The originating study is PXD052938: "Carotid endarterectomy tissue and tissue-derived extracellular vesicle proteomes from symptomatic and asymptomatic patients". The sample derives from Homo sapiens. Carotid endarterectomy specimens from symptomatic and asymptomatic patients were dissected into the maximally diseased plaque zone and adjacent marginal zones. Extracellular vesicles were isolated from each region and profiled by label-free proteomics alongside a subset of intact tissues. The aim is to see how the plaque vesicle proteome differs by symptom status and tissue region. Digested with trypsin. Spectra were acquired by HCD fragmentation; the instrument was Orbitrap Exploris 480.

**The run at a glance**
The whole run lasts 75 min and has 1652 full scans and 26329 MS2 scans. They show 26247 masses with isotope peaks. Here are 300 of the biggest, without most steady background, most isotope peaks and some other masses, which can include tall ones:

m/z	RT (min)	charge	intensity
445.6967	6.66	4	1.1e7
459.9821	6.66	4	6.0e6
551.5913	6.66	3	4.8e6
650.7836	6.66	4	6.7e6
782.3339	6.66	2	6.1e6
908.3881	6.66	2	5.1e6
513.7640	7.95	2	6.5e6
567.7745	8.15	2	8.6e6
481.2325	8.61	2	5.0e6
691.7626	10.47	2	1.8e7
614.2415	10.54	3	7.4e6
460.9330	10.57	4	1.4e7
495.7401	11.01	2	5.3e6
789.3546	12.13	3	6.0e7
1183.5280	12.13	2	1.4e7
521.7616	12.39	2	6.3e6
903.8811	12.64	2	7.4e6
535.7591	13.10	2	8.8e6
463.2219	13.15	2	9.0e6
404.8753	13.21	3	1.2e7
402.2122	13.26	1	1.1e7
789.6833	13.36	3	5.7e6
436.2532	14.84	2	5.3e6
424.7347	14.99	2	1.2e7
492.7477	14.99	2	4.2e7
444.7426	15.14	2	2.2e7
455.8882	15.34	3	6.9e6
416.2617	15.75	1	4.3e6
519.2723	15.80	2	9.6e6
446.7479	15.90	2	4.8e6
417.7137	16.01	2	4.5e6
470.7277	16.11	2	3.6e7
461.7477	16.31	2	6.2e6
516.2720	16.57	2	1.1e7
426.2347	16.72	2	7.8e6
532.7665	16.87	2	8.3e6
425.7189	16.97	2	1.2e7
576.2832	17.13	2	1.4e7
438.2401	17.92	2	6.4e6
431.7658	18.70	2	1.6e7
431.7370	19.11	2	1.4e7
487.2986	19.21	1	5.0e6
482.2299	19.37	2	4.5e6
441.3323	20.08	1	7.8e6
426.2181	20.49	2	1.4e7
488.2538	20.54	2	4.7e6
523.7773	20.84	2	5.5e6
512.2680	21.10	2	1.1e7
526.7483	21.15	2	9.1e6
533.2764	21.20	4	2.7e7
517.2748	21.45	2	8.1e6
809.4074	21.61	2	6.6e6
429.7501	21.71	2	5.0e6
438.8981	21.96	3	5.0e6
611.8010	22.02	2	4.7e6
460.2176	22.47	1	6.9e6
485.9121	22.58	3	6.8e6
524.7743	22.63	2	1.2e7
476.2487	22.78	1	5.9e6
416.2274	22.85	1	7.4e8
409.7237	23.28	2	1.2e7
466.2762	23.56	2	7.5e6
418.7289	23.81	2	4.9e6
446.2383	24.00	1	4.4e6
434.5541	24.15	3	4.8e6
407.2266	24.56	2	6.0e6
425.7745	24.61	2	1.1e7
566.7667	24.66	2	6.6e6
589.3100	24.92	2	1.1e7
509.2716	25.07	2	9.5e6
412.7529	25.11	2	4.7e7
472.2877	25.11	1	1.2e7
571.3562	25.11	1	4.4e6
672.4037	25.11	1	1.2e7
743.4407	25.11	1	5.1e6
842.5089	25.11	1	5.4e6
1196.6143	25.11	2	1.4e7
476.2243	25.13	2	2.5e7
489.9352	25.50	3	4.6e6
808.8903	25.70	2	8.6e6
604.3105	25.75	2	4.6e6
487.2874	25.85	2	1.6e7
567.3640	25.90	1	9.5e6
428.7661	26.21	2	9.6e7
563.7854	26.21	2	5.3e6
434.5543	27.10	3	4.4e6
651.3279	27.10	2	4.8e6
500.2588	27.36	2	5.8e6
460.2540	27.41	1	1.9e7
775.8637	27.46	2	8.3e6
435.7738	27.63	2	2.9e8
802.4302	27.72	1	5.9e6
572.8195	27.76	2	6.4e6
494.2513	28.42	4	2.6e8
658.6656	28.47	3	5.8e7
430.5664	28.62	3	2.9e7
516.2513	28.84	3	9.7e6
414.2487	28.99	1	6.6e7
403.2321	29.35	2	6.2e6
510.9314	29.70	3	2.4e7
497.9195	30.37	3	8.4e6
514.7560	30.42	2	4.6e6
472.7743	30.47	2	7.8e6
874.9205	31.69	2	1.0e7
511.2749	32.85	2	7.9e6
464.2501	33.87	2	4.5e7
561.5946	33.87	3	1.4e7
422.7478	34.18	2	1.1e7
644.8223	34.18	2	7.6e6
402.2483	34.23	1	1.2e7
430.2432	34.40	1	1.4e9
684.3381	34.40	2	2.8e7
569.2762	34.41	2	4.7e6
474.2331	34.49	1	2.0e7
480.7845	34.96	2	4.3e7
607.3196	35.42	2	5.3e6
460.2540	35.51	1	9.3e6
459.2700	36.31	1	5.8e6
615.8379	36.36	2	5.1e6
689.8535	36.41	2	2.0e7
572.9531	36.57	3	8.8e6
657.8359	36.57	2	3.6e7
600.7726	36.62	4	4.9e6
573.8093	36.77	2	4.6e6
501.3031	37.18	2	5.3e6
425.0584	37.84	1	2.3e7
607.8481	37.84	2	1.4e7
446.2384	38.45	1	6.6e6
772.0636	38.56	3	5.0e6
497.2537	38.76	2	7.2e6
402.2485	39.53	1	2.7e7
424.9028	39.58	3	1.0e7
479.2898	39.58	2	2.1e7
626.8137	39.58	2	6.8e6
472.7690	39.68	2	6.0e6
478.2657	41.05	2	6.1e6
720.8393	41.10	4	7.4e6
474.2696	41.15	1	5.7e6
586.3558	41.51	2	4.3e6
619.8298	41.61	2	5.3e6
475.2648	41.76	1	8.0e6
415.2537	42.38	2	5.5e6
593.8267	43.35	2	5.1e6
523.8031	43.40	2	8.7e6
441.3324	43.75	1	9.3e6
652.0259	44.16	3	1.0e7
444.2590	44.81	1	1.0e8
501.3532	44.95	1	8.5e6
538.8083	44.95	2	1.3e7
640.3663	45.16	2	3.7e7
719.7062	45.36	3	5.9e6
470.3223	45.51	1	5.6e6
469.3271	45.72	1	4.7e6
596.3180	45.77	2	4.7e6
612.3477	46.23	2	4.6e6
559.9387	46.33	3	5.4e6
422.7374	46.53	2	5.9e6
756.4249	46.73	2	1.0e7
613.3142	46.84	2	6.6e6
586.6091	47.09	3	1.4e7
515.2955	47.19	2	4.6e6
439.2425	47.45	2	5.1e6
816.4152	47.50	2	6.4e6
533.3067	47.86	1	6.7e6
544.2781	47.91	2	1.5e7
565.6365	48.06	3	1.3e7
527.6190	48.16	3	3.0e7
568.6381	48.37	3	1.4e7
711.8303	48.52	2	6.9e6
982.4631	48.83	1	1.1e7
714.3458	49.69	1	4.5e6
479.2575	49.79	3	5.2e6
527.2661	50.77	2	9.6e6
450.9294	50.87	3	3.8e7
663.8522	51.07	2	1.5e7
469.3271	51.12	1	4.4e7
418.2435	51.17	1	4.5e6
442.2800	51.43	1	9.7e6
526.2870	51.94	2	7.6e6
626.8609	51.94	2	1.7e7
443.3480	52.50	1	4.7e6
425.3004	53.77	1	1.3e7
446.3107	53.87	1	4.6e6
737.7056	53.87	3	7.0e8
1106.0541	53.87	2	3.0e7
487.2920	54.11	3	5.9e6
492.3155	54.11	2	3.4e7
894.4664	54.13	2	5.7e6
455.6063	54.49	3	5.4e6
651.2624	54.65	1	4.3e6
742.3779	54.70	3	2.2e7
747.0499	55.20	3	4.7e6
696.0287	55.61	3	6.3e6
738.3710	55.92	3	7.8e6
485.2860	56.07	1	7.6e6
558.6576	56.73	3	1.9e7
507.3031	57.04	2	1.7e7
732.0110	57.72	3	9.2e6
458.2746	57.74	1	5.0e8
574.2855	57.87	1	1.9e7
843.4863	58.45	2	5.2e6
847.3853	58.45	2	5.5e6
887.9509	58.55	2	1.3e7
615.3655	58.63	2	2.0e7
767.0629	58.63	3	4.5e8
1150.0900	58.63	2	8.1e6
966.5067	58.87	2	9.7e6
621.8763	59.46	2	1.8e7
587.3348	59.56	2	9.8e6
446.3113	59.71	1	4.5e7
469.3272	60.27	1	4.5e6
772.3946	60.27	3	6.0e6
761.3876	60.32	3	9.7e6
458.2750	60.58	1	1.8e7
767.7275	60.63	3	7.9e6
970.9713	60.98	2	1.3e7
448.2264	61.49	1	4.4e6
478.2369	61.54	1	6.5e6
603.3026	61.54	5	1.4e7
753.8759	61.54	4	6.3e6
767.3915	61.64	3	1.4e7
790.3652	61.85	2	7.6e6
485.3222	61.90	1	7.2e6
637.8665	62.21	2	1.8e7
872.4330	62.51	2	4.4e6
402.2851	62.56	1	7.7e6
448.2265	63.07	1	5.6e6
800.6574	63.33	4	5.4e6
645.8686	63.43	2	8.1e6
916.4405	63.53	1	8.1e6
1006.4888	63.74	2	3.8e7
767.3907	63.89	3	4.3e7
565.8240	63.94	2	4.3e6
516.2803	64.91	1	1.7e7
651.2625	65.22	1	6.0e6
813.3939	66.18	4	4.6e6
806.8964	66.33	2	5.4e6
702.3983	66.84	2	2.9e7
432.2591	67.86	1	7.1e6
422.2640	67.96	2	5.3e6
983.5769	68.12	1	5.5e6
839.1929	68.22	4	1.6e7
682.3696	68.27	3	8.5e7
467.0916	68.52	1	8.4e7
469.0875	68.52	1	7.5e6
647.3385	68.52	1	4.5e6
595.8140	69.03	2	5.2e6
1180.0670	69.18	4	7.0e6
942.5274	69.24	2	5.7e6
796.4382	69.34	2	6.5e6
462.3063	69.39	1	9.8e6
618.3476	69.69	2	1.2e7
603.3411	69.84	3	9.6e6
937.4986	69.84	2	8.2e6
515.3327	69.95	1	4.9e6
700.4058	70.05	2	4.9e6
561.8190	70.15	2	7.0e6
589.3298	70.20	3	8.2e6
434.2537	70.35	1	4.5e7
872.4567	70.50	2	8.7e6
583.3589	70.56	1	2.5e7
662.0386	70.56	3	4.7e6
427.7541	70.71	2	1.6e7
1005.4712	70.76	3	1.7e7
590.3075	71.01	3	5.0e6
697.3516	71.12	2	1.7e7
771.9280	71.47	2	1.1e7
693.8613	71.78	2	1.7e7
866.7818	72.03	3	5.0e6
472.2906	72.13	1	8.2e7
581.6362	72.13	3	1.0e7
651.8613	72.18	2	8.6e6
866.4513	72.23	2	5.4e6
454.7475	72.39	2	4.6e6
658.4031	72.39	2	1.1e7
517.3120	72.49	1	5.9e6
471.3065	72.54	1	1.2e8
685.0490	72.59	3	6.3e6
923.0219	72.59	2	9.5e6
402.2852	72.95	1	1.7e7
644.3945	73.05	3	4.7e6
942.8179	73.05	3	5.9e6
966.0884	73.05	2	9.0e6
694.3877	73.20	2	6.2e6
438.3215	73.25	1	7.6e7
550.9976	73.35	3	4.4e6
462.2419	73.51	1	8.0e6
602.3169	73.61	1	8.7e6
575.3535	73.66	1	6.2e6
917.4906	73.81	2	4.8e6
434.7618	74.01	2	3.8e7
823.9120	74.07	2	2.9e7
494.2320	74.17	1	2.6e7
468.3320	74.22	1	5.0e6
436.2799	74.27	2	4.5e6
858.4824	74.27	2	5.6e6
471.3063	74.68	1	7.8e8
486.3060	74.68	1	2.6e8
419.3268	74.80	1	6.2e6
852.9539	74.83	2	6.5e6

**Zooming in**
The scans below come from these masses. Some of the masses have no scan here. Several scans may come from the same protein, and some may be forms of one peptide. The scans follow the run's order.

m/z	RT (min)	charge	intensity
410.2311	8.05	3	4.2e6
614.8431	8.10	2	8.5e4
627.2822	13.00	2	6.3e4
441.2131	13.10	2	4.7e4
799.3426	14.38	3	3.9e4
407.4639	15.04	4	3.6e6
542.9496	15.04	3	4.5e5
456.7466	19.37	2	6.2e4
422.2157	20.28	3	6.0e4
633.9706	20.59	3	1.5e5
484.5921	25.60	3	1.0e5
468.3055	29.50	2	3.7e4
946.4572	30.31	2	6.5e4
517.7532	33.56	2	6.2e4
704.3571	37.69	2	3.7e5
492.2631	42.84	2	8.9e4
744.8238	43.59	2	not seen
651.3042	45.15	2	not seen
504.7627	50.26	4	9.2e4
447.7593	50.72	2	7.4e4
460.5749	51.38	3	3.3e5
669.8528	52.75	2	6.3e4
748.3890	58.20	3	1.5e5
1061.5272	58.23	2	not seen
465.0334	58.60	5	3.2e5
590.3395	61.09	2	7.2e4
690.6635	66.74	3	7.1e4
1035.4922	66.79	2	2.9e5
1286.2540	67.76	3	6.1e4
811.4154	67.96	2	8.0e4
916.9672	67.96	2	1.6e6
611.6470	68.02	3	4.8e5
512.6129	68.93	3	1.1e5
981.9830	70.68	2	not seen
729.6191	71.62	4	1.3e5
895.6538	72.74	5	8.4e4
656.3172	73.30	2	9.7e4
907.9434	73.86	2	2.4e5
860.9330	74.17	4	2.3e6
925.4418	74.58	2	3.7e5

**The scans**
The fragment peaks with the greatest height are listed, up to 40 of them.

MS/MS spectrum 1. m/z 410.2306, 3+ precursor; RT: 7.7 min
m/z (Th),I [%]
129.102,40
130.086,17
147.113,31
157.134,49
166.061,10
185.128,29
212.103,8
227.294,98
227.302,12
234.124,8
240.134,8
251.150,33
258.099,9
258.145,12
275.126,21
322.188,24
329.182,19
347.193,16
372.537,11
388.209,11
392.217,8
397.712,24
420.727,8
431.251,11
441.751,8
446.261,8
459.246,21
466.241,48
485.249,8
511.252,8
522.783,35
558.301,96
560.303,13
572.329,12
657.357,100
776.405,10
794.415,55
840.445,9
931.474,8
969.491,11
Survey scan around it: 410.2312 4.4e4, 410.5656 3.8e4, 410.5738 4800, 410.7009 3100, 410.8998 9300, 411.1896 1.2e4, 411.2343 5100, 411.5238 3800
Best match: IAIHHPNVAEK (99%)
Ion assignments: 129.102 is y1-H2O, 130.086 is y1-NH3, 147.113 is y1, 157.134 is a2, 185.128 is b2, 212.103 is int PN, 251.150 is int IH, 258.145 is y2-H2O, 275.126 is int HH, 322.188 is int AIH, 329.182 is y6(2+), 347.193 is y3, 372.537 is y10(3+), 388.209 is int IHH, 392.217 is b7(2+), 397.712 is y7(2+), 441.751 is b8(2+), 446.261 is y4, 459.246 is int AIHH, 466.241 is y8(2+), 511.252 is int PNVAE, 522.783 is y9(2+), 558.301 is y10(2+), 560.303 is y5, 572.329 is b5, 657.357 is y6, 776.405 is y7-H2O, 794.415 is y7, 931.474 is y8

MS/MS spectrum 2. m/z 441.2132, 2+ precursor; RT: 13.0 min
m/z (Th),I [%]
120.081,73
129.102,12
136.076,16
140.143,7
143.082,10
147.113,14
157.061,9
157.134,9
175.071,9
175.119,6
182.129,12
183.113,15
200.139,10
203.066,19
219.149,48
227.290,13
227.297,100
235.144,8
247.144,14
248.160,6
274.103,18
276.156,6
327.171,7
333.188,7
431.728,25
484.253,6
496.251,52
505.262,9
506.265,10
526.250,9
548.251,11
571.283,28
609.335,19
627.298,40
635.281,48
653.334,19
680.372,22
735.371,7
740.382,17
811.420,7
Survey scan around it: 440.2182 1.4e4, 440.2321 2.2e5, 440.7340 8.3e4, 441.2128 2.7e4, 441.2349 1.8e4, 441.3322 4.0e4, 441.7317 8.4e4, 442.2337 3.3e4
Best match: FVSPEM[+15.9949]R (95%)
Ion assignments: 120.081 is imm. F, 175.119 is y1, 219.149 is a2, 247.144 is b2, 484.253 is y4-CH4SO, 548.251 is y4, 571.283 is y5-CH4SO, 635.281 is y5
Looks chimeric with: AAITSYEK (2+, m/z 441.73): 143.082 is b2, 147.113 is y1, 276.156 is y2, 526.250 is y4, 627.298 is y5, 740.382 is y6, 811.420 is y7

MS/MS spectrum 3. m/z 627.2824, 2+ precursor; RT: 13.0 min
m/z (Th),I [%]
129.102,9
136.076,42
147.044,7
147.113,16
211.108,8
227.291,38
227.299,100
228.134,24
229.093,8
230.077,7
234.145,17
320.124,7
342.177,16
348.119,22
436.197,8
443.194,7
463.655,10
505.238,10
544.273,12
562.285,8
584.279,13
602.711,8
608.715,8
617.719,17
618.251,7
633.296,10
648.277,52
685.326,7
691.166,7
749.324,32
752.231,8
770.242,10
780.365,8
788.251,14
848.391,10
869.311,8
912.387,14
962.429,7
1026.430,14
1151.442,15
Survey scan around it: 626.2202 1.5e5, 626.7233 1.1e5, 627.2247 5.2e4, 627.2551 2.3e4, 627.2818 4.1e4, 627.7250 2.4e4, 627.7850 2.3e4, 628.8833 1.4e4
Best match: INNYTPDM[+15.9949]NR (99%)
Ion assignments: 136.076 is imm. Y, 211.108 is b2-NH3, 228.134 is b2, 342.177 is b3, 436.197 is y3, 505.238 is b4, 584.279 is y5-CH4SO, 648.277 is y5, 685.326 is b6-H2O, 749.324 is y6, 848.391 is y7-CH4SO, 912.387 is y7, 962.429 is y8-CH4SO, 1026.430 is y8

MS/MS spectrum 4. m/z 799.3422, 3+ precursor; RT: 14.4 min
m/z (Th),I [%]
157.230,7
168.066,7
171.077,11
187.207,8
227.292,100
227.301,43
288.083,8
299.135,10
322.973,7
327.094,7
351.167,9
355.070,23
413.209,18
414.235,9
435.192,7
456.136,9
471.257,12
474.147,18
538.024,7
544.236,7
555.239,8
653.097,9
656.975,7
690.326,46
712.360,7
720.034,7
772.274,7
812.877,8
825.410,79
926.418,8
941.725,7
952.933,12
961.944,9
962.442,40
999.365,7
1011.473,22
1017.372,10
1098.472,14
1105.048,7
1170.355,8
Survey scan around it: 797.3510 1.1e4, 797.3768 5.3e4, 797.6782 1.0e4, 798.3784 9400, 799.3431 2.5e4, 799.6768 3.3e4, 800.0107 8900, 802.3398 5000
Best match: GDDGEP[+15.9949]GQTGSP[+15.9949]GPTGEP[+15.9949]GPSGPP[+15.9949]GK (35%)
Ion assignments: 171.077 is int P[+15.9949]G, 288.083 is b3, 299.135 is int P[+15.9949]GQ, 327.094 is b4-H2O, 413.209 is y9(2+), 414.235 is y4, 456.136 is b5-H2O, 471.257 is y5, 474.147 is b5, 544.236 is int P[+15.9949]GQTGS, 555.239 is int P[+15.9949]GPTGE, 690.326 is y15(2+), 712.360 is y8, 772.274 is b8, 812.877 is y18(2+), 825.410 is y9, 952.933 is y21-H2O(2+), 961.944 is y21(2+), 999.365 is b11-H2O, 1011.473 is y11, 1017.372 is b11

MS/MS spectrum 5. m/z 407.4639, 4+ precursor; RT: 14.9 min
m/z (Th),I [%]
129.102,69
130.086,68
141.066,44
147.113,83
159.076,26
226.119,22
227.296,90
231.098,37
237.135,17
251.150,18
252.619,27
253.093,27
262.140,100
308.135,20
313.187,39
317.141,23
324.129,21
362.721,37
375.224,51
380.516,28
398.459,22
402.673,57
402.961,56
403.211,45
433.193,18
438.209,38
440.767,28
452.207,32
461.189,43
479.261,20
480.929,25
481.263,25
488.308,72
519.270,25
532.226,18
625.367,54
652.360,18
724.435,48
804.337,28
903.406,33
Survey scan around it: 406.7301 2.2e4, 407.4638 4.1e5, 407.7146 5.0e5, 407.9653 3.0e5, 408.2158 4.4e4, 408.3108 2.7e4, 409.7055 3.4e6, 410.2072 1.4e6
Best match: ADHHATNGVVHLIDK (99%)
Ion assignments: 129.102 is y1-H2O, 130.086 is y1-NH3, 147.113 is y1, 159.076 is a2, 231.098 is b4(2+), 237.135 is int VH, 251.150 is int HL, 253.093 is int DH, 262.140 is y2, 308.135 is b6-H2O(2+), 313.187 is y5(2+), 317.141 is b6(2+), 324.129 is b3, 362.721 is y6(2+), 375.224 is y3, 380.516 is b11(3+), 402.673 is b8(2+), 402.961 is precursor-H2O(4+), 403.211 is precursor-NH3(4+), 433.193 is a4, 440.767 is y8(2+), 452.207 is b9(2+), 461.189 is b4, 479.261 is int HLID, 480.929 is y13(3+), 481.263 is y13(3+) iso1, 488.308 is y4, 519.270 is y14(3+), 532.226 is b5, 625.367 is y5, 652.360 is y12(2+), 724.435 is y6, 804.337 is b8, 903.406 is b9

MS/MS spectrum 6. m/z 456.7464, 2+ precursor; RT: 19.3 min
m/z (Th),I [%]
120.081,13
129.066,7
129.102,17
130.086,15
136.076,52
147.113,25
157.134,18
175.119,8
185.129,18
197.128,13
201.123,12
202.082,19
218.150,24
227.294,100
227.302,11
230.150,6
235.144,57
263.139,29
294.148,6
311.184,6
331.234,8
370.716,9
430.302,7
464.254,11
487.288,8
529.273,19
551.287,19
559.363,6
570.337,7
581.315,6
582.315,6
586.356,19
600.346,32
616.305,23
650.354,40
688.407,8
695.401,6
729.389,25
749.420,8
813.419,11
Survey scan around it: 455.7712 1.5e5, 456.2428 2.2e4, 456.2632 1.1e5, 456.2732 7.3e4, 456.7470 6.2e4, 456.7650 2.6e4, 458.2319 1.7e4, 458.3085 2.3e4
Best match: VYVSGLM[+15.9949]K (99%)
Ion assignments: 129.102 is y1-H2O, 130.086 is y1-NH3, 136.076 is imm. Y, 147.113 is y1, 230.150 is y2-CH4SO, 235.144 is a2, 263.139 is b2, 294.148 is y2, 464.254 is y4, 487.288 is y5-CH4SO, 551.287 is y5, 586.356 is y6-CH4SO, 650.354 is y6, 749.420 is y7-CH4SO, 813.419 is y7

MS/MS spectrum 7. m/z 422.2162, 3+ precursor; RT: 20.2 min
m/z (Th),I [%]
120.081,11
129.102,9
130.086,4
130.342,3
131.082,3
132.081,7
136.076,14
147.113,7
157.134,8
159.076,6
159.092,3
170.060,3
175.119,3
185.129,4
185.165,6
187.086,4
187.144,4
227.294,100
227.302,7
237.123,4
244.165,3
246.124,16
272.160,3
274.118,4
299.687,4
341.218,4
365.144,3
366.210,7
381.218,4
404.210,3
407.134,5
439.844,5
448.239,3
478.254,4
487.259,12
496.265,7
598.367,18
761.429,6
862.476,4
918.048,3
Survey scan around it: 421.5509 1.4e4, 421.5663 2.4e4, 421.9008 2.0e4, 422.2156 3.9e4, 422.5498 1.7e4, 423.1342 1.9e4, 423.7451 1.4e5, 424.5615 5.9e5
Best match: SWETYPRPTK (98%)
Ion assignments: 129.102 is y1-H2O, 130.086 is y1-NH3, 136.076 is imm. Y, 147.113 is y1, 159.092 is imm. W, 246.124 is a2, 274.118 is b2, 299.687 is y5(2+), 381.218 is y6(2+), 487.259 is y8-H2O(2+), 496.265 is y8(2+), 598.367 is y5, 761.429 is y6, 862.476 is y7

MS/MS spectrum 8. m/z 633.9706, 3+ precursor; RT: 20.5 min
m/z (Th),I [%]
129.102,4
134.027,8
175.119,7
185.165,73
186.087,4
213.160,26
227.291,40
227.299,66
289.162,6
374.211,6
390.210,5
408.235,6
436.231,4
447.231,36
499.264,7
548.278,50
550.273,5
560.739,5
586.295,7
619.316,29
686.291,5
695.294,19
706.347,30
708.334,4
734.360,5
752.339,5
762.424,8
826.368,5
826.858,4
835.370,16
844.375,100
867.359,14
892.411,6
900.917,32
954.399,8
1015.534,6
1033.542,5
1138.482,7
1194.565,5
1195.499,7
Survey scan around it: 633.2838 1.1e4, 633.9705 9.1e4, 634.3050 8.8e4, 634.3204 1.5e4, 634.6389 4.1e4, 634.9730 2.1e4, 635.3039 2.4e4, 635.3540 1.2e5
Best match: no confident match

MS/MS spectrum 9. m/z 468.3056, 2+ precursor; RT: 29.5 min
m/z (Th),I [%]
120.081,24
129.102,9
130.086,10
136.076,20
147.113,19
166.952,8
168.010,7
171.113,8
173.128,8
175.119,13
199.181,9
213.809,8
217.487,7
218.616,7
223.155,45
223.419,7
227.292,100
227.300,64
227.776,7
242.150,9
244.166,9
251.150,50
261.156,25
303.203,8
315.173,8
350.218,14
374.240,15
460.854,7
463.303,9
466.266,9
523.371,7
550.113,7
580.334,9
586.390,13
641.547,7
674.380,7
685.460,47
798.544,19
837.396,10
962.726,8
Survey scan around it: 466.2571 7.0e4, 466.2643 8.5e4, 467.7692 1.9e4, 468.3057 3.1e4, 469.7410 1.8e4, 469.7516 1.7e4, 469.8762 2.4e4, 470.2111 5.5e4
Best match: HLVLVLGGK (99%)
Ion assignments: 129.102 is y1-H2O, 130.086 is y1-NH3, 147.113 is y1, 223.155 is a2, 251.150 is b2, 261.156 is y3, 350.218 is b3, 374.240 is y4, 463.303 is b4, 586.390 is y6, 685.460 is y7, 798.544 is y8

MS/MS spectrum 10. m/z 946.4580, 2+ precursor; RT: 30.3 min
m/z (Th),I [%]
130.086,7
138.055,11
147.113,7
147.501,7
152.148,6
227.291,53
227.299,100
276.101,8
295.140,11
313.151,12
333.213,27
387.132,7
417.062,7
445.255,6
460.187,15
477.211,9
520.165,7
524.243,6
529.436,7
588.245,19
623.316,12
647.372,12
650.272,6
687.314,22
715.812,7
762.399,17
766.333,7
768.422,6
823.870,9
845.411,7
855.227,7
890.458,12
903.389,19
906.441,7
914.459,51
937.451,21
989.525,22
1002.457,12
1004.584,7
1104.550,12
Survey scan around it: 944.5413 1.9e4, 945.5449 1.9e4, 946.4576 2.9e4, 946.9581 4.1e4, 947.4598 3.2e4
Best match: PSQM[+15.9949]QVTDVQDNSISVK (99%)
Ion assignments: 130.086 is y1-NH3, 147.113 is y1, 276.101 is int QM[+15.9949], 295.140 is b3-H2O, 313.151 is b3, 333.213 is y3, 460.187 is b4, 524.243 is b5-CH4SO, 588.245 is b5, 623.316 is b6-CH4SO, 647.372 is y6, 687.314 is b6, 762.399 is y7, 845.411 is y15-H2O(2+), 890.458 is y8, 903.389 is b8, 914.459 is precursor-CH4SO(2+), 937.451 is precursor-H2O(2+), 989.525 is y9, 1002.457 is b9, 1104.550 is y10

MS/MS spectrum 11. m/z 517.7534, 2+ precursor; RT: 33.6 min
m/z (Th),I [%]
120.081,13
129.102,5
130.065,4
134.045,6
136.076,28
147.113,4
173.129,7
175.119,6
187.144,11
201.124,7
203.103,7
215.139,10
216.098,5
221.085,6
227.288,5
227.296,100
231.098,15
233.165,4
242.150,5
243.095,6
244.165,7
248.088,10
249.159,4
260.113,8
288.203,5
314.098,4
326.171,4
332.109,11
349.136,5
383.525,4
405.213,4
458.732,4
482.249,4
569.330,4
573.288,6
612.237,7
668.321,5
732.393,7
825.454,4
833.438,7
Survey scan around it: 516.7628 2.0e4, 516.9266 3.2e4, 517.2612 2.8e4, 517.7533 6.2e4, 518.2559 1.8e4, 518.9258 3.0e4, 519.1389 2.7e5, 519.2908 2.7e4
Best match: TELQTITND (99%)
Ion assignments: 134.045 is y1, 203.103 is a2, 231.098 is b2, 248.088 is y2, 326.171 is b3-H2O, 332.109 is y3-NH3, 349.136 is y3, 573.288 is b5

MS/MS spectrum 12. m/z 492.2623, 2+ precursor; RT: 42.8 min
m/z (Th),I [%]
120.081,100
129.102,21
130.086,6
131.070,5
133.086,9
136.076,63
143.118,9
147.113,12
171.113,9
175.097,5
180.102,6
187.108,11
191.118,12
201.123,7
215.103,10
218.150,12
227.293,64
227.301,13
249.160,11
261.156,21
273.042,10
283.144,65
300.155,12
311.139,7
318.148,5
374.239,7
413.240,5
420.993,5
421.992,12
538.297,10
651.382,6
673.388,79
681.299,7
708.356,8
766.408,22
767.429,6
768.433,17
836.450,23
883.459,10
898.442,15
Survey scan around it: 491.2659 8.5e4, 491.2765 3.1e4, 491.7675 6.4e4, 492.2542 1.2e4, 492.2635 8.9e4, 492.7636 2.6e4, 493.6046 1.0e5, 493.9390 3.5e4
Best match: FYGLEINK (99%)
Ion assignments: 120.081 is imm. F, 129.102 is y1-H2O, 130.086 is y1-NH3, 136.076 is imm. Y, 143.118 is int GL-CO, 147.113 is y1, 171.113 is int GL, 261.156 is y2, 283.144 is a2, 300.155 is int GLE, 311.139 is b2, 374.239 is y3, 413.240 is int GLEI, 673.388 is y6, 836.450 is y7

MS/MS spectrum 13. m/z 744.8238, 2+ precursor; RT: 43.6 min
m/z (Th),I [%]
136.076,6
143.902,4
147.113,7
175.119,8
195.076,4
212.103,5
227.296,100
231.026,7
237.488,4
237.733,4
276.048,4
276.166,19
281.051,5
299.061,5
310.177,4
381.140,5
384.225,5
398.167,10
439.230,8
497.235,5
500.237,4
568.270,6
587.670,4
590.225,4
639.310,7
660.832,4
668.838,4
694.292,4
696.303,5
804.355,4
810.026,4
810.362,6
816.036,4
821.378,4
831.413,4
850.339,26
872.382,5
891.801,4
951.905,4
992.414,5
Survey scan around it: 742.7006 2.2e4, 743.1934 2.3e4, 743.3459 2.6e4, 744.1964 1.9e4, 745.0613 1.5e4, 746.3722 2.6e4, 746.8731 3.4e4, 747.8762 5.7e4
Best match: NPDAVAAPYC[+47.9847]YTR (90%)
Ion assignments: 136.076 is imm. Y, 175.119 is y1, 195.076 is b2-NH3, 212.103 is b2, 276.166 is y2, 381.140 is b4-NH3, 398.167 is b4, 439.230 is y3, 497.235 is b5, 568.270 is b6, 590.225 is y4, 639.310 is b7, 850.339 is y6, 992.414 is y8

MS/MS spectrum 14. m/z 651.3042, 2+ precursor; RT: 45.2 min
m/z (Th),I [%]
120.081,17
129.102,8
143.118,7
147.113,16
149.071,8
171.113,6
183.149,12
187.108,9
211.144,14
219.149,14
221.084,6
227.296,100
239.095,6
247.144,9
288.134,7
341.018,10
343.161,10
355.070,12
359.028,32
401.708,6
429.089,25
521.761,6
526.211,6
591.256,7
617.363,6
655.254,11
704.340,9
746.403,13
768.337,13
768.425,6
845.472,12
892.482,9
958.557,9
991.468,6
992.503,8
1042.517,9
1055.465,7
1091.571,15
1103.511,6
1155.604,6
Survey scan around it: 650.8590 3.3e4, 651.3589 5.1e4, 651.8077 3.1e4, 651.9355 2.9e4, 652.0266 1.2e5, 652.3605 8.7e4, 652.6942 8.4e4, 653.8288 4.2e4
Best match: FVTWIEGM[+15.9949]M[+15.9949]R (90%)
Ion assignments: 120.081 is imm. F, 219.149 is a2, 247.144 is b2, 526.211 is y4, 591.256 is y5-CH4SO, 655.254 is y5, 704.340 is y6-CH4SO, 768.337 is y6, 991.468 is y8-CH4SO, 1055.465 is y8

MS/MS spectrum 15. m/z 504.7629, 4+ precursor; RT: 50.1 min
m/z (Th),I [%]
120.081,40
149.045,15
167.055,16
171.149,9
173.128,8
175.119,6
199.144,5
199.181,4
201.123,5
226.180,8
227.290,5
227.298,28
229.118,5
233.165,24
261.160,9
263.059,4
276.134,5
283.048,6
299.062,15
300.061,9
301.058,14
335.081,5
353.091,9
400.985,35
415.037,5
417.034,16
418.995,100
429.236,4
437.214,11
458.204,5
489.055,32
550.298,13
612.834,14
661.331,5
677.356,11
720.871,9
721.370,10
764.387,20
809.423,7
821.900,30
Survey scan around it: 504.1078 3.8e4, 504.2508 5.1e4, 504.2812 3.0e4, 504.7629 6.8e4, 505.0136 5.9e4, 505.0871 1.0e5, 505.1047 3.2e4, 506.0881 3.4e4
Best match: FLIDSSEGVRPDGFAHIR (90%)
Ion assignments: 120.081 is imm. F, 175.119 is y1, 233.165 is a2, 261.160 is b2, 276.134 is int GFA, 429.236 is int LIDS, 612.834 is y11(2+), 677.356 is y12(2+), 720.871 is y13(2+), 721.370 is y13(2+) iso1, 764.387 is y14(2+), 821.900 is y15(2+)

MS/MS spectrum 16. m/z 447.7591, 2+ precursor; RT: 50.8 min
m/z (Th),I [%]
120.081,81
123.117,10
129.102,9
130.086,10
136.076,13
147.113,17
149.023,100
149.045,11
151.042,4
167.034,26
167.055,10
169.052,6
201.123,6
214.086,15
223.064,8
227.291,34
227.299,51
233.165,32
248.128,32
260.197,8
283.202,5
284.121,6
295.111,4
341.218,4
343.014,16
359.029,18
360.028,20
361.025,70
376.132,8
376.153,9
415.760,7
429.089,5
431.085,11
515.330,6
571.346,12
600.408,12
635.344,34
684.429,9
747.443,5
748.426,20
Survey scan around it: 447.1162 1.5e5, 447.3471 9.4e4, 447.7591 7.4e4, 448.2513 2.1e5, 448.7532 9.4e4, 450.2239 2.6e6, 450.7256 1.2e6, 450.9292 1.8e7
Best match: FM[+15.9949]INLLK (99%)
Ion assignments: 120.081 is imm. F, 129.102 is y1-H2O, 130.086 is y1-NH3, 147.113 is y1, 260.197 is y2, 295.111 is b2, 415.760 is precursor-CH4SO(2+), 600.408 is y5, 747.443 is y6

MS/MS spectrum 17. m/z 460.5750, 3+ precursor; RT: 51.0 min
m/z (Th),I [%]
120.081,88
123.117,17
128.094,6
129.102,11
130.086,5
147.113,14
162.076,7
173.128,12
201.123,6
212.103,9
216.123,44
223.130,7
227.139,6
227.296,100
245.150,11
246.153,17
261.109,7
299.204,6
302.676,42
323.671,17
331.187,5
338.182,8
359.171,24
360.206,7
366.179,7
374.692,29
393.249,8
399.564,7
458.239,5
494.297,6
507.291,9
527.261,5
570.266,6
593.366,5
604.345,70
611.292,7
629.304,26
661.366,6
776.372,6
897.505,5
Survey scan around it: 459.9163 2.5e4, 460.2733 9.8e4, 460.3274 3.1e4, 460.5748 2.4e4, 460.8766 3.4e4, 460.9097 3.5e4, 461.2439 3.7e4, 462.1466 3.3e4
Best match: SIHSFGFPNFVK (99%)
Ion assignments: 120.081 is imm. F, 129.102 is y1-H2O, 130.086 is y1-NH3, 147.113 is y1, 173.128 is a2, 201.123 is b2, 212.103 is int PN, 302.676 is y5(2+), 338.182 is b3, 359.171 is int FPN, 393.249 is y3, 458.239 is int PNFV, 507.291 is y4, 604.345 is y5, 611.292 is b6-H2O, 629.304 is b6, 776.372 is b7

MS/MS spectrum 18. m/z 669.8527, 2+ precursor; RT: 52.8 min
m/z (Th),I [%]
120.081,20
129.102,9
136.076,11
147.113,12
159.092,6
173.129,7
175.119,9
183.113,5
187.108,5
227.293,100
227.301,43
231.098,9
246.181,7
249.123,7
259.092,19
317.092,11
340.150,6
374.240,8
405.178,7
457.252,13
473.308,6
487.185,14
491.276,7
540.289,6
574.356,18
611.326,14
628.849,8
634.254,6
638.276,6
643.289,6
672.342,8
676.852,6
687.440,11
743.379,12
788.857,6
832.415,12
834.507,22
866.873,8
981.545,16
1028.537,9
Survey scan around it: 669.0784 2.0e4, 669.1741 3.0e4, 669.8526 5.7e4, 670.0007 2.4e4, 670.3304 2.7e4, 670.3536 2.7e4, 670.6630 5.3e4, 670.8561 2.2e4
Best match: EEVM[+15.9949]FLTVQVK (99%)
Ion assignments: 120.081 is imm. F, 129.102 is y1-H2O, 147.113 is y1, 231.098 is a2, 246.181 is y2, 259.092 is b2, 340.150 is b3-H2O, 374.240 is y3, 473.308 is y4, 487.185 is b4-H2O, 491.276 is y8(2+), 574.356 is y5, 634.254 is b5-H2O, 687.440 is y6, 834.507 is y7, 981.545 is y8

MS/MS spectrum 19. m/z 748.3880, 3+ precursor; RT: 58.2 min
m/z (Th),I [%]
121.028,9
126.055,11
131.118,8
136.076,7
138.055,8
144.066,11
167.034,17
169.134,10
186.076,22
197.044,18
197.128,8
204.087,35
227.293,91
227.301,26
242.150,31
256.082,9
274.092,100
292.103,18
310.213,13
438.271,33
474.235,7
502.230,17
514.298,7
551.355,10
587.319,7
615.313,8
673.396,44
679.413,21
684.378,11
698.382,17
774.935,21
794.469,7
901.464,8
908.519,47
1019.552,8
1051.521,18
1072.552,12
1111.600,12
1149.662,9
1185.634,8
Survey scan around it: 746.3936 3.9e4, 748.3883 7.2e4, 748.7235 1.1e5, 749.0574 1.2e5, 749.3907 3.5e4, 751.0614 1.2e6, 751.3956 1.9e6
Best match: not identified

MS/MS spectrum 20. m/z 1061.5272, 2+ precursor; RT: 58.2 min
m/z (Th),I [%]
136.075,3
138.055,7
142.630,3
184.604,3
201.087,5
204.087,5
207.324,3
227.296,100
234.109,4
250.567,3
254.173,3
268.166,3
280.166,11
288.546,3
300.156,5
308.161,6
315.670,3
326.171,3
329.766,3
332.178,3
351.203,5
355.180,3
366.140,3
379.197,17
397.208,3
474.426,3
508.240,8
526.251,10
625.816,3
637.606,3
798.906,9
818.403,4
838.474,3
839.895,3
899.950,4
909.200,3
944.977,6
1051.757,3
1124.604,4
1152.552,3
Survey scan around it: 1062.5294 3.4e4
Best match: EPVAEPDIM[+15.9949]ATNGVVHVITN (80%) / EPVAEP[+15.9949]DIMATNGVVHVITN (10%)
Ion assignments (first sequence): 234.109 is y2, 268.166 is int PVA, 300.156 is int VAE, 308.161 is b3-H2O, 326.171 is b3, 379.197 is b4-H2O, 397.208 is b4, 508.240 is b5-H2O, 526.251 is b5, 798.906 is y15(2+), 838.474 is y8, 944.977 is b18(2+), 1124.604 is y11

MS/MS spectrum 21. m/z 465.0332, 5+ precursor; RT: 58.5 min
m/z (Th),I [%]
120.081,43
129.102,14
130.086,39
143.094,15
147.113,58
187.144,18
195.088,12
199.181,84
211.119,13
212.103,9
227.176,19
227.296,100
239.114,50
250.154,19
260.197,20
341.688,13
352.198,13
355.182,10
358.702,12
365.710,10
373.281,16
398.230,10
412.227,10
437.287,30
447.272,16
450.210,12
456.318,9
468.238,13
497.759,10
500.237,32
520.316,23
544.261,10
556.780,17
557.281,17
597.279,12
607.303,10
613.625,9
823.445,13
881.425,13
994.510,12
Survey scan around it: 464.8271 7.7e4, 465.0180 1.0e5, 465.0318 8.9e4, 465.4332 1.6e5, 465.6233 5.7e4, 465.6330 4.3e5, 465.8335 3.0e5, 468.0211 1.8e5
Best match: IITHPNFNGNTLDNDIMLIK with a potassium ion in place of a proton (+37.956 Da); the site is not settled (40%)
Ion assignments: 120.081 is imm. F, 129.102 is y1-H2O, 130.086 is y1-NH3, 147.113 is y1, 187.144 is y3(2+), 199.181 is a2, 211.119 is int TH-CO, 212.103 is int PN, 227.176 is b2, 239.114 is int TH, 260.197 is y2, 352.198 is int ITH, 373.281 is y3, 412.227 is b7(2+), 447.272 is b4-H2O, 450.210 is int THPN, 497.759 is b9(2+), 500.237 is y8(2+), 556.780 is y9(2+), 557.281 is y9(2+) iso1, 607.303 is y10(2+), 823.445 is b7, 994.510 is b9

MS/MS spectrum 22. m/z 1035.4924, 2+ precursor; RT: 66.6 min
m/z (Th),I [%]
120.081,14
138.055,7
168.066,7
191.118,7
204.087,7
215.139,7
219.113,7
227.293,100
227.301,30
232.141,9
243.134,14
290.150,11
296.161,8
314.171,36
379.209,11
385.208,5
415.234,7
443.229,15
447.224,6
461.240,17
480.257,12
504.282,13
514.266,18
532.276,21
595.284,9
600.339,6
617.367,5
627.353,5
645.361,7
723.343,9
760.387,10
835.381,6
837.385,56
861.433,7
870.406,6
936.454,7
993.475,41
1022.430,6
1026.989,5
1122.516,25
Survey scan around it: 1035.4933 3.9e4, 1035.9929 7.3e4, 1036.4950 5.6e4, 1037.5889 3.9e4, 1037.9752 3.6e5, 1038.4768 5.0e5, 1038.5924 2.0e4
Best match: ELAFALDTSEGVNQDTFGR (99%)
Ion assignments: 120.081 is imm. F, 191.118 is int AF-CO, 215.139 is a2, 219.113 is int AF, 232.141 is y2, 243.134 is b2, 290.150 is int AFA, 296.161 is b3-H2O, 314.171 is b3, 379.209 is y3, 443.229 is b4-H2O, 447.224 is int FALD, 461.240 is b4, 480.257 is y4, 504.282 is a5, 514.266 is b5-H2O, 532.276 is b5, 595.284 is y5, 617.367 is a6, 627.353 is b6-H2O, 645.361 is b6, 723.343 is y6, 760.387 is b7, 837.385 is y7, 861.433 is b8, 870.406 is y16-NH3(2+), 936.454 is y8, 993.475 is y9, 1026.989 is precursor-NH3(2+), 1122.516 is y10

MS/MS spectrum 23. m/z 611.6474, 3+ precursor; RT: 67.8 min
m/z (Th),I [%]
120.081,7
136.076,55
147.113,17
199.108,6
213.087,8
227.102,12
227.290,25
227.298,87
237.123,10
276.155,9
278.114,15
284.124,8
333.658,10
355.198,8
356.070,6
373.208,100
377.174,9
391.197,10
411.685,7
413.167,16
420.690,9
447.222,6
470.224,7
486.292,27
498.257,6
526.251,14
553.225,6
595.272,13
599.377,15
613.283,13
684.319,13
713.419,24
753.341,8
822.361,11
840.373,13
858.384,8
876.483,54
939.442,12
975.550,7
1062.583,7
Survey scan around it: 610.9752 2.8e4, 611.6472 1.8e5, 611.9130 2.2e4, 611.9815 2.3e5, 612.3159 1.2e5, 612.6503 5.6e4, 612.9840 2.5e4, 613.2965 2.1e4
Best match: PDAELSASSVYNLLPEK (99%)
Ion assignments: 136.076 is imm. Y, 147.113 is y1, 199.108 is int PE-CO, 213.087 is b2, 227.102 is int PE, 276.155 is y2, 278.114 is int YN, 284.124 is b3, 355.198 is y3-H2O, 373.208 is y3, 391.197 is int YNL, 413.167 is b4, 486.292 is y4, 498.257 is a5, 526.251 is b5, 595.272 is b6-H2O, 599.377 is y5, 613.283 is b6, 684.319 is b7, 713.419 is y6, 753.341 is b8-H2O, 840.373 is b9-H2O, 858.384 is b9, 876.483 is y7, 939.442 is b10-H2O, 975.550 is y8, 1062.583 is y9

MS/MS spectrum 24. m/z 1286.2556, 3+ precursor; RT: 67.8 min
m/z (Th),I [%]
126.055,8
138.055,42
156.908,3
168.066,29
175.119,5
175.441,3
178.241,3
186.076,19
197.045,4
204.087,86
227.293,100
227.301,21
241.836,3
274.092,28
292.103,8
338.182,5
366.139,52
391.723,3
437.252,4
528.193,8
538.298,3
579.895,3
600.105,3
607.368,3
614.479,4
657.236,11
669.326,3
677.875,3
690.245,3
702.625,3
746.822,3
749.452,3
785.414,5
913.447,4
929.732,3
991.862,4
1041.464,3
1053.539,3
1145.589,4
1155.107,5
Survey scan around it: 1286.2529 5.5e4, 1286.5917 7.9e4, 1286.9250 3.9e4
Best match: unidentified

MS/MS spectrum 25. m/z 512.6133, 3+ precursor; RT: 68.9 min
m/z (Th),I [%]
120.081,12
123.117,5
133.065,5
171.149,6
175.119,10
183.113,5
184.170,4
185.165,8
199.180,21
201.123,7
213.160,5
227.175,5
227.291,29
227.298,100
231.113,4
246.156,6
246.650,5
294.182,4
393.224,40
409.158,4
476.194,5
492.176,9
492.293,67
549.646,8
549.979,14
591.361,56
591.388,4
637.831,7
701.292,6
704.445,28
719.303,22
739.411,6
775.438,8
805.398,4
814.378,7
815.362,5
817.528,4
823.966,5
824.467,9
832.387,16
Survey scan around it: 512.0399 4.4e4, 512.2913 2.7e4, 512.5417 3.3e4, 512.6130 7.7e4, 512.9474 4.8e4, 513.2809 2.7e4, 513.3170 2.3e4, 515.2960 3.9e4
Best match: INTGM[+15.9949]ADILVVFAR (99%)
Ion assignments: 120.081 is imm. F, 175.119 is y1, 185.165 is int LV-CO, 199.180 is int IL-CO, 213.160 is int LV, 227.175 is int IL, 246.156 is y2, 246.650 is y4(2+), 393.224 is y3, 492.293 is y4, 591.361 is y5, 701.292 is b7-H2O, 704.445 is y6, 719.303 is b7, 814.378 is b8-H2O, 815.362 is b8-NH3, 817.528 is y7, 832.387 is b8

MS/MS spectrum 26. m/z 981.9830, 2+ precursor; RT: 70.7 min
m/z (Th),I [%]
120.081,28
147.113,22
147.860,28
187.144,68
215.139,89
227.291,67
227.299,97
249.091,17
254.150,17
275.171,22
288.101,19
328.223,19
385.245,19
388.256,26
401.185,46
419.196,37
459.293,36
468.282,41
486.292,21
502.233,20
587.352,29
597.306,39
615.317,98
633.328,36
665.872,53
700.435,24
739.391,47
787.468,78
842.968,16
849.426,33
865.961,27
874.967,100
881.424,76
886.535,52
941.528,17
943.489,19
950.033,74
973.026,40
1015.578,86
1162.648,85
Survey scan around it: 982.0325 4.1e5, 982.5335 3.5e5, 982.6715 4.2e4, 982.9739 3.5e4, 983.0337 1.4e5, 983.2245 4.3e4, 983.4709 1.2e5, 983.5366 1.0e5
Best match: DERTFHIFYYMIAGAK at M+1 (60%)
Ion assignments: 120.081 is imm. F, 147.113 is y1, 275.171 is y3, 459.293 is y5, 881.424 is b7-H2O

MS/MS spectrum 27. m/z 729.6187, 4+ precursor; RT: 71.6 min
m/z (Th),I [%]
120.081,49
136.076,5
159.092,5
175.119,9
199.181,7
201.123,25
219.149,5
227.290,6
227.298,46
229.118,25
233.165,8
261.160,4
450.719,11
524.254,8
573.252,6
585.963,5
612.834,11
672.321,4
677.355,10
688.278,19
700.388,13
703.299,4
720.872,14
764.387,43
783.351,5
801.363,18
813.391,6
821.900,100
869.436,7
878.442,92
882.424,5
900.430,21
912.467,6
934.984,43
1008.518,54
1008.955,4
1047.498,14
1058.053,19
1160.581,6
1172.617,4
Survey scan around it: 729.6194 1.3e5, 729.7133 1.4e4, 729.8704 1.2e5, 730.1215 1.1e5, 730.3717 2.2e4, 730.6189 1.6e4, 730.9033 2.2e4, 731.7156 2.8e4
Relative to scan 15, the neutral mass is about 899.42 Da heavier. Recurring here: scan 15's y1, y11(2+), y12(2+), y13(2+), y14(2+) and y15(2+). Shifted by that mass: scan 15's b2 to 1160.581 (b11 here).
Best match: VESDAADIVFLIDSSEGVRPDGFAHIR (99%)
Ion assignments: 120.081 is imm. F, 175.119 is y1, 201.123 is a2, 229.118 is b2, 233.165 is int FL-CO, 261.160 is int FL, 573.252 is b6, 585.963 is y16(3+), 612.834 is y11(2+), 677.355 is y12(2+), 688.278 is b7, 700.388 is y6, 720.872 is y13(2+), 764.387 is y14(2+), 783.351 is b8-H2O, 801.363 is b8, 813.391 is y15-NH3(2+), 821.900 is y15(2+), 869.436 is y16-H2O(2+), 878.442 is y16(2+), 882.424 is b9-H2O, 900.430 is b9, 912.467 is y8, 934.984 is y17(2+), 1008.518 is y18(2+), 1047.498 is b10, 1058.053 is y19(2+), 1160.581 is b11

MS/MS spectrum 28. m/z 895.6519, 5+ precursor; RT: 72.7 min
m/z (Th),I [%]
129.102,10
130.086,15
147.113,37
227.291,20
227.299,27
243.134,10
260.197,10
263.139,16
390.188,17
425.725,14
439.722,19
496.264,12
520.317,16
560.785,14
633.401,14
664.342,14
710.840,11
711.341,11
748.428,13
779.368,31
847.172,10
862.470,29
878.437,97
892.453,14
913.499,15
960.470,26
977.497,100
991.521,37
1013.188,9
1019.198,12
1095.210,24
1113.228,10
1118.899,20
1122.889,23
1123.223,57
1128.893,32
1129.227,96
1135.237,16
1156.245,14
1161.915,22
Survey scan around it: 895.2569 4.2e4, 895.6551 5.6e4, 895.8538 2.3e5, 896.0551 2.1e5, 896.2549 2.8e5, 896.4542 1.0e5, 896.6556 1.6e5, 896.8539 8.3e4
Best match: LGEHNIDVLEGNEQFIN[-17.0265]AAKIITHPNFNGNTLDNDIM[+15.9949]LIK (10%) / LGEHNIDVLEGNEQFINAAKIITHPN[-17.0265]FNGNTLDNDIM[+15.9949]LIK (5%) / LGEHNIDVLEGNEQFINAAKIITHPNFNGN[-17.0265]TLDNDIM[+15.9949]LIK (5%) / LGEHNIDVLEGNEQFINAAKIITHPNFN[-17.0265]GNTLDNDIM[+15.9949]LIK (5%)
Ion assignments (first sequence): 129.102 is y1-H2O, 130.086 is y1-NH3, 147.113 is y1, 243.134 is int LE, 260.197 is y2, 390.188 is b7(2+), 439.722 is b8(2+), 496.264 is b9(2+), 520.317 is y4, 560.785 is b10(2+), 633.401 is y5, 664.342 is b6, 710.840 is b13(2+), 711.341 is b13(2+) iso1, 748.428 is y6, 779.368 is b7, 862.470 is y7, 878.437 is b8, 913.499 is y8-CH4SO, 960.470 is y8-NH3, 977.497 is y8, 991.521 is b9, 1095.210 is b30(3+), 1118.899 is y30(3+), 1128.893 is b31(3+), 1129.227 is b31(3+) iso1, 1161.915 is y31(3+)

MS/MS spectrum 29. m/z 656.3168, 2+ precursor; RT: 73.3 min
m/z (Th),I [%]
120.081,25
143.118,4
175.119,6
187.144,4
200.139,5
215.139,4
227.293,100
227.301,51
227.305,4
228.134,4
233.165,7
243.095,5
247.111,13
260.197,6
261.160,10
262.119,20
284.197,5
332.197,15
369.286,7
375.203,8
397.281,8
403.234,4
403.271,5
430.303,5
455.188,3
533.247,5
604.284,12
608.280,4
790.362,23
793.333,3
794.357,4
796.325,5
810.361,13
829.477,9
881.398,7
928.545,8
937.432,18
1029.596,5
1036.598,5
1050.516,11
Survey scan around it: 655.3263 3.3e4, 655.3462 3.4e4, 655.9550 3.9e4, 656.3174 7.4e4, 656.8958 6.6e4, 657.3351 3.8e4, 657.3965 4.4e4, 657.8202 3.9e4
Best match: FNLFWAGWDR (99%)
Ion assignments: 120.081 is imm. F, 175.119 is y1, 262.119 is b2, 375.203 is b3, 533.247 is y4, 604.284 is y5, 790.362 is y6, 937.432 is y7, 1050.516 is y8

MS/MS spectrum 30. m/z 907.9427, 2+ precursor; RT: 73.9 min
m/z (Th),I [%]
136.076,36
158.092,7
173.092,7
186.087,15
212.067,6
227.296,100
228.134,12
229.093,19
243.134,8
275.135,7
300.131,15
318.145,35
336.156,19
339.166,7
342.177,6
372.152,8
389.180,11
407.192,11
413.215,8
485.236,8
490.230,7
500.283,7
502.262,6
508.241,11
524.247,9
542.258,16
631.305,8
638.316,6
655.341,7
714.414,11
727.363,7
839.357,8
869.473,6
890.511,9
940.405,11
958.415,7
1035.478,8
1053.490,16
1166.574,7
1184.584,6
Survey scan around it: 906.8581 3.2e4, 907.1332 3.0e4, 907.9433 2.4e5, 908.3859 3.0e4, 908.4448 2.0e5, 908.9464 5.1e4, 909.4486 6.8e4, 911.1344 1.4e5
Best match: ATYATSDFTLLELNNAA (99%)
Ion assignments: 136.076 is imm. Y, 158.092 is int NA-CO, 173.092 is b2, 186.087 is int NA, 228.134 is int LN, 229.093 is int NN, 243.134 is int LE, 275.135 is y3, 300.131 is int NNA, 318.145 is b3-H2O, 336.156 is b3, 342.177 is int LNN, 372.152 is y4-NH3, 389.180 is y4, 407.192 is b4, 413.215 is int LNNA, 485.236 is y5-NH3, 490.230 is b5-H2O, 502.262 is y5, 508.241 is b5, 631.305 is y6, 727.363 is y7-NH3, 839.357 is b8-H2O, 940.405 is b9-H2O, 958.415 is b9, 1053.490 is b10-H2O, 1166.574 is b11-H2O, 1184.584 is b11

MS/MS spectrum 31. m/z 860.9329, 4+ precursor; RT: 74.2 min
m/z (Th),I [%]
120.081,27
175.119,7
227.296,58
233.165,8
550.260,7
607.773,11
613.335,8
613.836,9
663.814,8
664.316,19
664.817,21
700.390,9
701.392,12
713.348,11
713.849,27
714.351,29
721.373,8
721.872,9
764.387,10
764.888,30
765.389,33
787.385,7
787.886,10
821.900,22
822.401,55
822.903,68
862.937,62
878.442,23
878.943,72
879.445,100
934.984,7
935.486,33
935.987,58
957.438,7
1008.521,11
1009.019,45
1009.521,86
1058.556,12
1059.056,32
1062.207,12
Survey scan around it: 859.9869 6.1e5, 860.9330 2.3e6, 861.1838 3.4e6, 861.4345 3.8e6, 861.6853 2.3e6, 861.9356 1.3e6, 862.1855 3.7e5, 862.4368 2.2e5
Relative to scan 27, the neutral mass is about 525.26 Da heavier. Recurring here: that scan's y1, y6, y14(2+), y15(2+), y16(2+), y17(2+) and y18(2+).
Best match: YPPPAVESDAADIVFLIDSSEGVRPDGFAHIR (60%)
Ion assignments: 120.081 is imm. F, 175.119 is y1, 700.390 is y6, 764.387 is y14(2+), 821.900 is y15(2+), 878.442 is y16(2+), 934.984 is y17(2+), 1008.521 is y18(2+)

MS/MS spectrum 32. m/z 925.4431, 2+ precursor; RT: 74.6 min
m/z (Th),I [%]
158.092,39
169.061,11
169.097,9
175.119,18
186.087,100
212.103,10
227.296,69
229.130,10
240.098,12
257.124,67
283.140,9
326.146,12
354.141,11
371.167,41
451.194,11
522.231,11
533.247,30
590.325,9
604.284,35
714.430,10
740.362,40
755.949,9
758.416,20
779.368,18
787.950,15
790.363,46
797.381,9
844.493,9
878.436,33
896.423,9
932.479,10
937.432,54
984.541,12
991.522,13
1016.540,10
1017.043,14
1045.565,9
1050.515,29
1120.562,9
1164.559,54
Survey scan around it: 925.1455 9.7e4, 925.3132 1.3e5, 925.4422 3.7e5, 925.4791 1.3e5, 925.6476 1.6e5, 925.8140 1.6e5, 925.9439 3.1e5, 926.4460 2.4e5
Compared with scan 29, the neutral mass is about 538.25 Da heavier. Recurring here: scan 29's y1, y4, y5, y6, y7 and y8.
Best match: NAANPAFNLFWAGWDR (99%)
Ion assignments: 158.092 is a2, 169.061 is b2-NH3, 169.097 is int PA, 175.119 is y1, 186.087 is b2, 212.103 is int NP, 229.130 is a3, 240.098 is b3-NH3, 257.124 is b3, 283.140 is int ANP, 354.141 is b4-NH3, 371.167 is b4, 451.194 is b5-NH3, 522.231 is b6-NH3, 533.247 is y4, 604.284 is y5, 740.362 is y12(2+), 790.363 is y6, 797.381 is y13(2+), 896.423 is b9-NH3, 937.432 is y7, 1050.515 is y8, 1164.559 is y9

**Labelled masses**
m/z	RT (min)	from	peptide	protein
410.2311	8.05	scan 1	IAIHHPNVAEK	Protease 1 (P15636) of Achromobacter lyticus, a contaminant
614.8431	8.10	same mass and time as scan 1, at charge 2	IAIHHPNVAEK	Protease 1 (P15636) of Achromobacter lyticus, a contaminant
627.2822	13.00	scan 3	INNYTPDM[+15.9949]NR	MMP12
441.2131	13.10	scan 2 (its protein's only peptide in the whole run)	FVSPEM[+15.9949]R	ANTXR2 (rests on one peptide)
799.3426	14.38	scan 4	GDDGEP[+15.9949]GQTGSP[+15.9949]GPTGEP[+15.9949]GPSGPP[+15.9949]GK (only a guess)	COL5A1, if the peptide is right
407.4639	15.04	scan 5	ADHHATNGVVHLIDK	TGFBI
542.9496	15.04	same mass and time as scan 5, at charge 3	ADHHATNGVVHLIDK	TGFBI
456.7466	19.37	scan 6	VYVSGLM[+15.9949]K	APMAP
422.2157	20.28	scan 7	SWETYPRPTK	C4BPA
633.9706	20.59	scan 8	unassigned	-
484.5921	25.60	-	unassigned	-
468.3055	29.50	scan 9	HLVLVLGGK	COL6A3
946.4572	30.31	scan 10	PSQM[+15.9949]QVTDVQDNSISVK	FN1
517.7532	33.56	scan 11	TELQTITND	COL6A3
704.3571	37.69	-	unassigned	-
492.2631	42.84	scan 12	FYGLEINK	MMP12
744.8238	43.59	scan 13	NPDAVAAPYC[+47.9847]YTR	LPA
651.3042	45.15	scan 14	FVTWIEGM[+15.9949]M[+15.9949]R	LPA
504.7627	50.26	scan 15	FLIDSSEGVRPDGFAHIR	COL6A3
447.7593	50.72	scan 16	FM[+15.9949]INLLK	VAC14
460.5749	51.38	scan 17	SIHSFGFPNFVK	MMP12
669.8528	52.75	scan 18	EEVM[+15.9949]FLTVQVK	A2M
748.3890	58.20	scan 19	unassigned	-
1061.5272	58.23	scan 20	EPVAEPDIM[+15.9949]ATNGVVHVITN (site uncertain)	TGFBI
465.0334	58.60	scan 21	IITHPNFNGNTLDNDIMLIK + a potassium ion in place of a proton (+37.956 Da) (site open) (only a guess)	Trypsin (P00761) of Sus scrofa, a contaminant, if the peptide is right
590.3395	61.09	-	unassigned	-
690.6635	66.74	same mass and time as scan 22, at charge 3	ELAFALDTSEGVNQDTFGR	COL6A3
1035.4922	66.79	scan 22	ELAFALDTSEGVNQDTFGR	COL6A3
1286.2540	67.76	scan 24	unassigned	-
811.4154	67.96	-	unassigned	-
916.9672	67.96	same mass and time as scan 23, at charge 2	PDAELSASSVYNLLPEK	A2M
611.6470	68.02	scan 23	PDAELSASSVYNLLPEK	A2M
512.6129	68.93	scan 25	INTGM[+15.9949]ADILVVFAR	MMP12
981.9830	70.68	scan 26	DERTFHIFYYMIAGAK at M+1 (uncertain)	MYH11, if the peptide is right
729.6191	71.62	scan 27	VESDAADIVFLIDSSEGVRPDGFAHIR	COL6A3
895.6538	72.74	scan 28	LGEHNIDVLEGNEQFIN[-17.0265]AAKIITHPNFNGNTLDNDIM[+15.9949]LIK (only a guess)	Trypsin (P00761) of Sus scrofa, a contaminant, if the peptide is right
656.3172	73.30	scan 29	FNLFWAGWDR	Protease 1 (P15636) of Achromobacter lyticus, a contaminant
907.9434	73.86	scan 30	ATYATSDFTLLELNNAA	Protease 1 (P15636) of Achromobacter lyticus, a contaminant
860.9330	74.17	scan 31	YPPPAVESDAADIVFLIDSSEGVRPDGFAHIR (uncertain)	COL6A3, if the peptide is right
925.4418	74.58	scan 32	NAANPAFNLFWAGWDR	Protease 1 (P15636) of Achromobacter lyticus, a contaminant

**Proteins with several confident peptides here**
- Scans 1, 29, 30 and 32: 4 peptides of Protease 1 (P15636, Achromobacter lyticus), a common contaminant. These scans cover residues 312-341 and 350-360 of its 653 residues.
- Scans 3, 12, 17 and 25: 4 peptides of Macrophage metalloelastase (MMP12, P39900). These scans cover residues 40-47, 118-127, 152-165 and 367-378 of its 470 residues.
- Scans 5 and 20: 2 peptides of Transforming growth factor-beta-induced protein ig-h3 (TGFBI, Q15582). These scans cover residues 220-234 and 611-630 of its 683 residues.
- Scans 9, 11, 15, 22 and 27: 5 peptides of Collagen alpha-3(VI) chain (COL6A3, P12111). These scans cover residues 1430-1456, 1543-1551, 1581-1589 and 2402-2420 of its 3177 residues. Scan 31 may belong here too.
- Scans 13 and 14: 2 peptides of Apolipoprotein(a) (LPA, P08519). These scans cover residues 79-91 and 2029-2038 of its 2040 residues.
- Scans 18 and 23: 2 peptides of Alpha-2-macroglobulin (A2M, P01023). These scans cover residues 98-108 and 609-625 of its 1474 residues.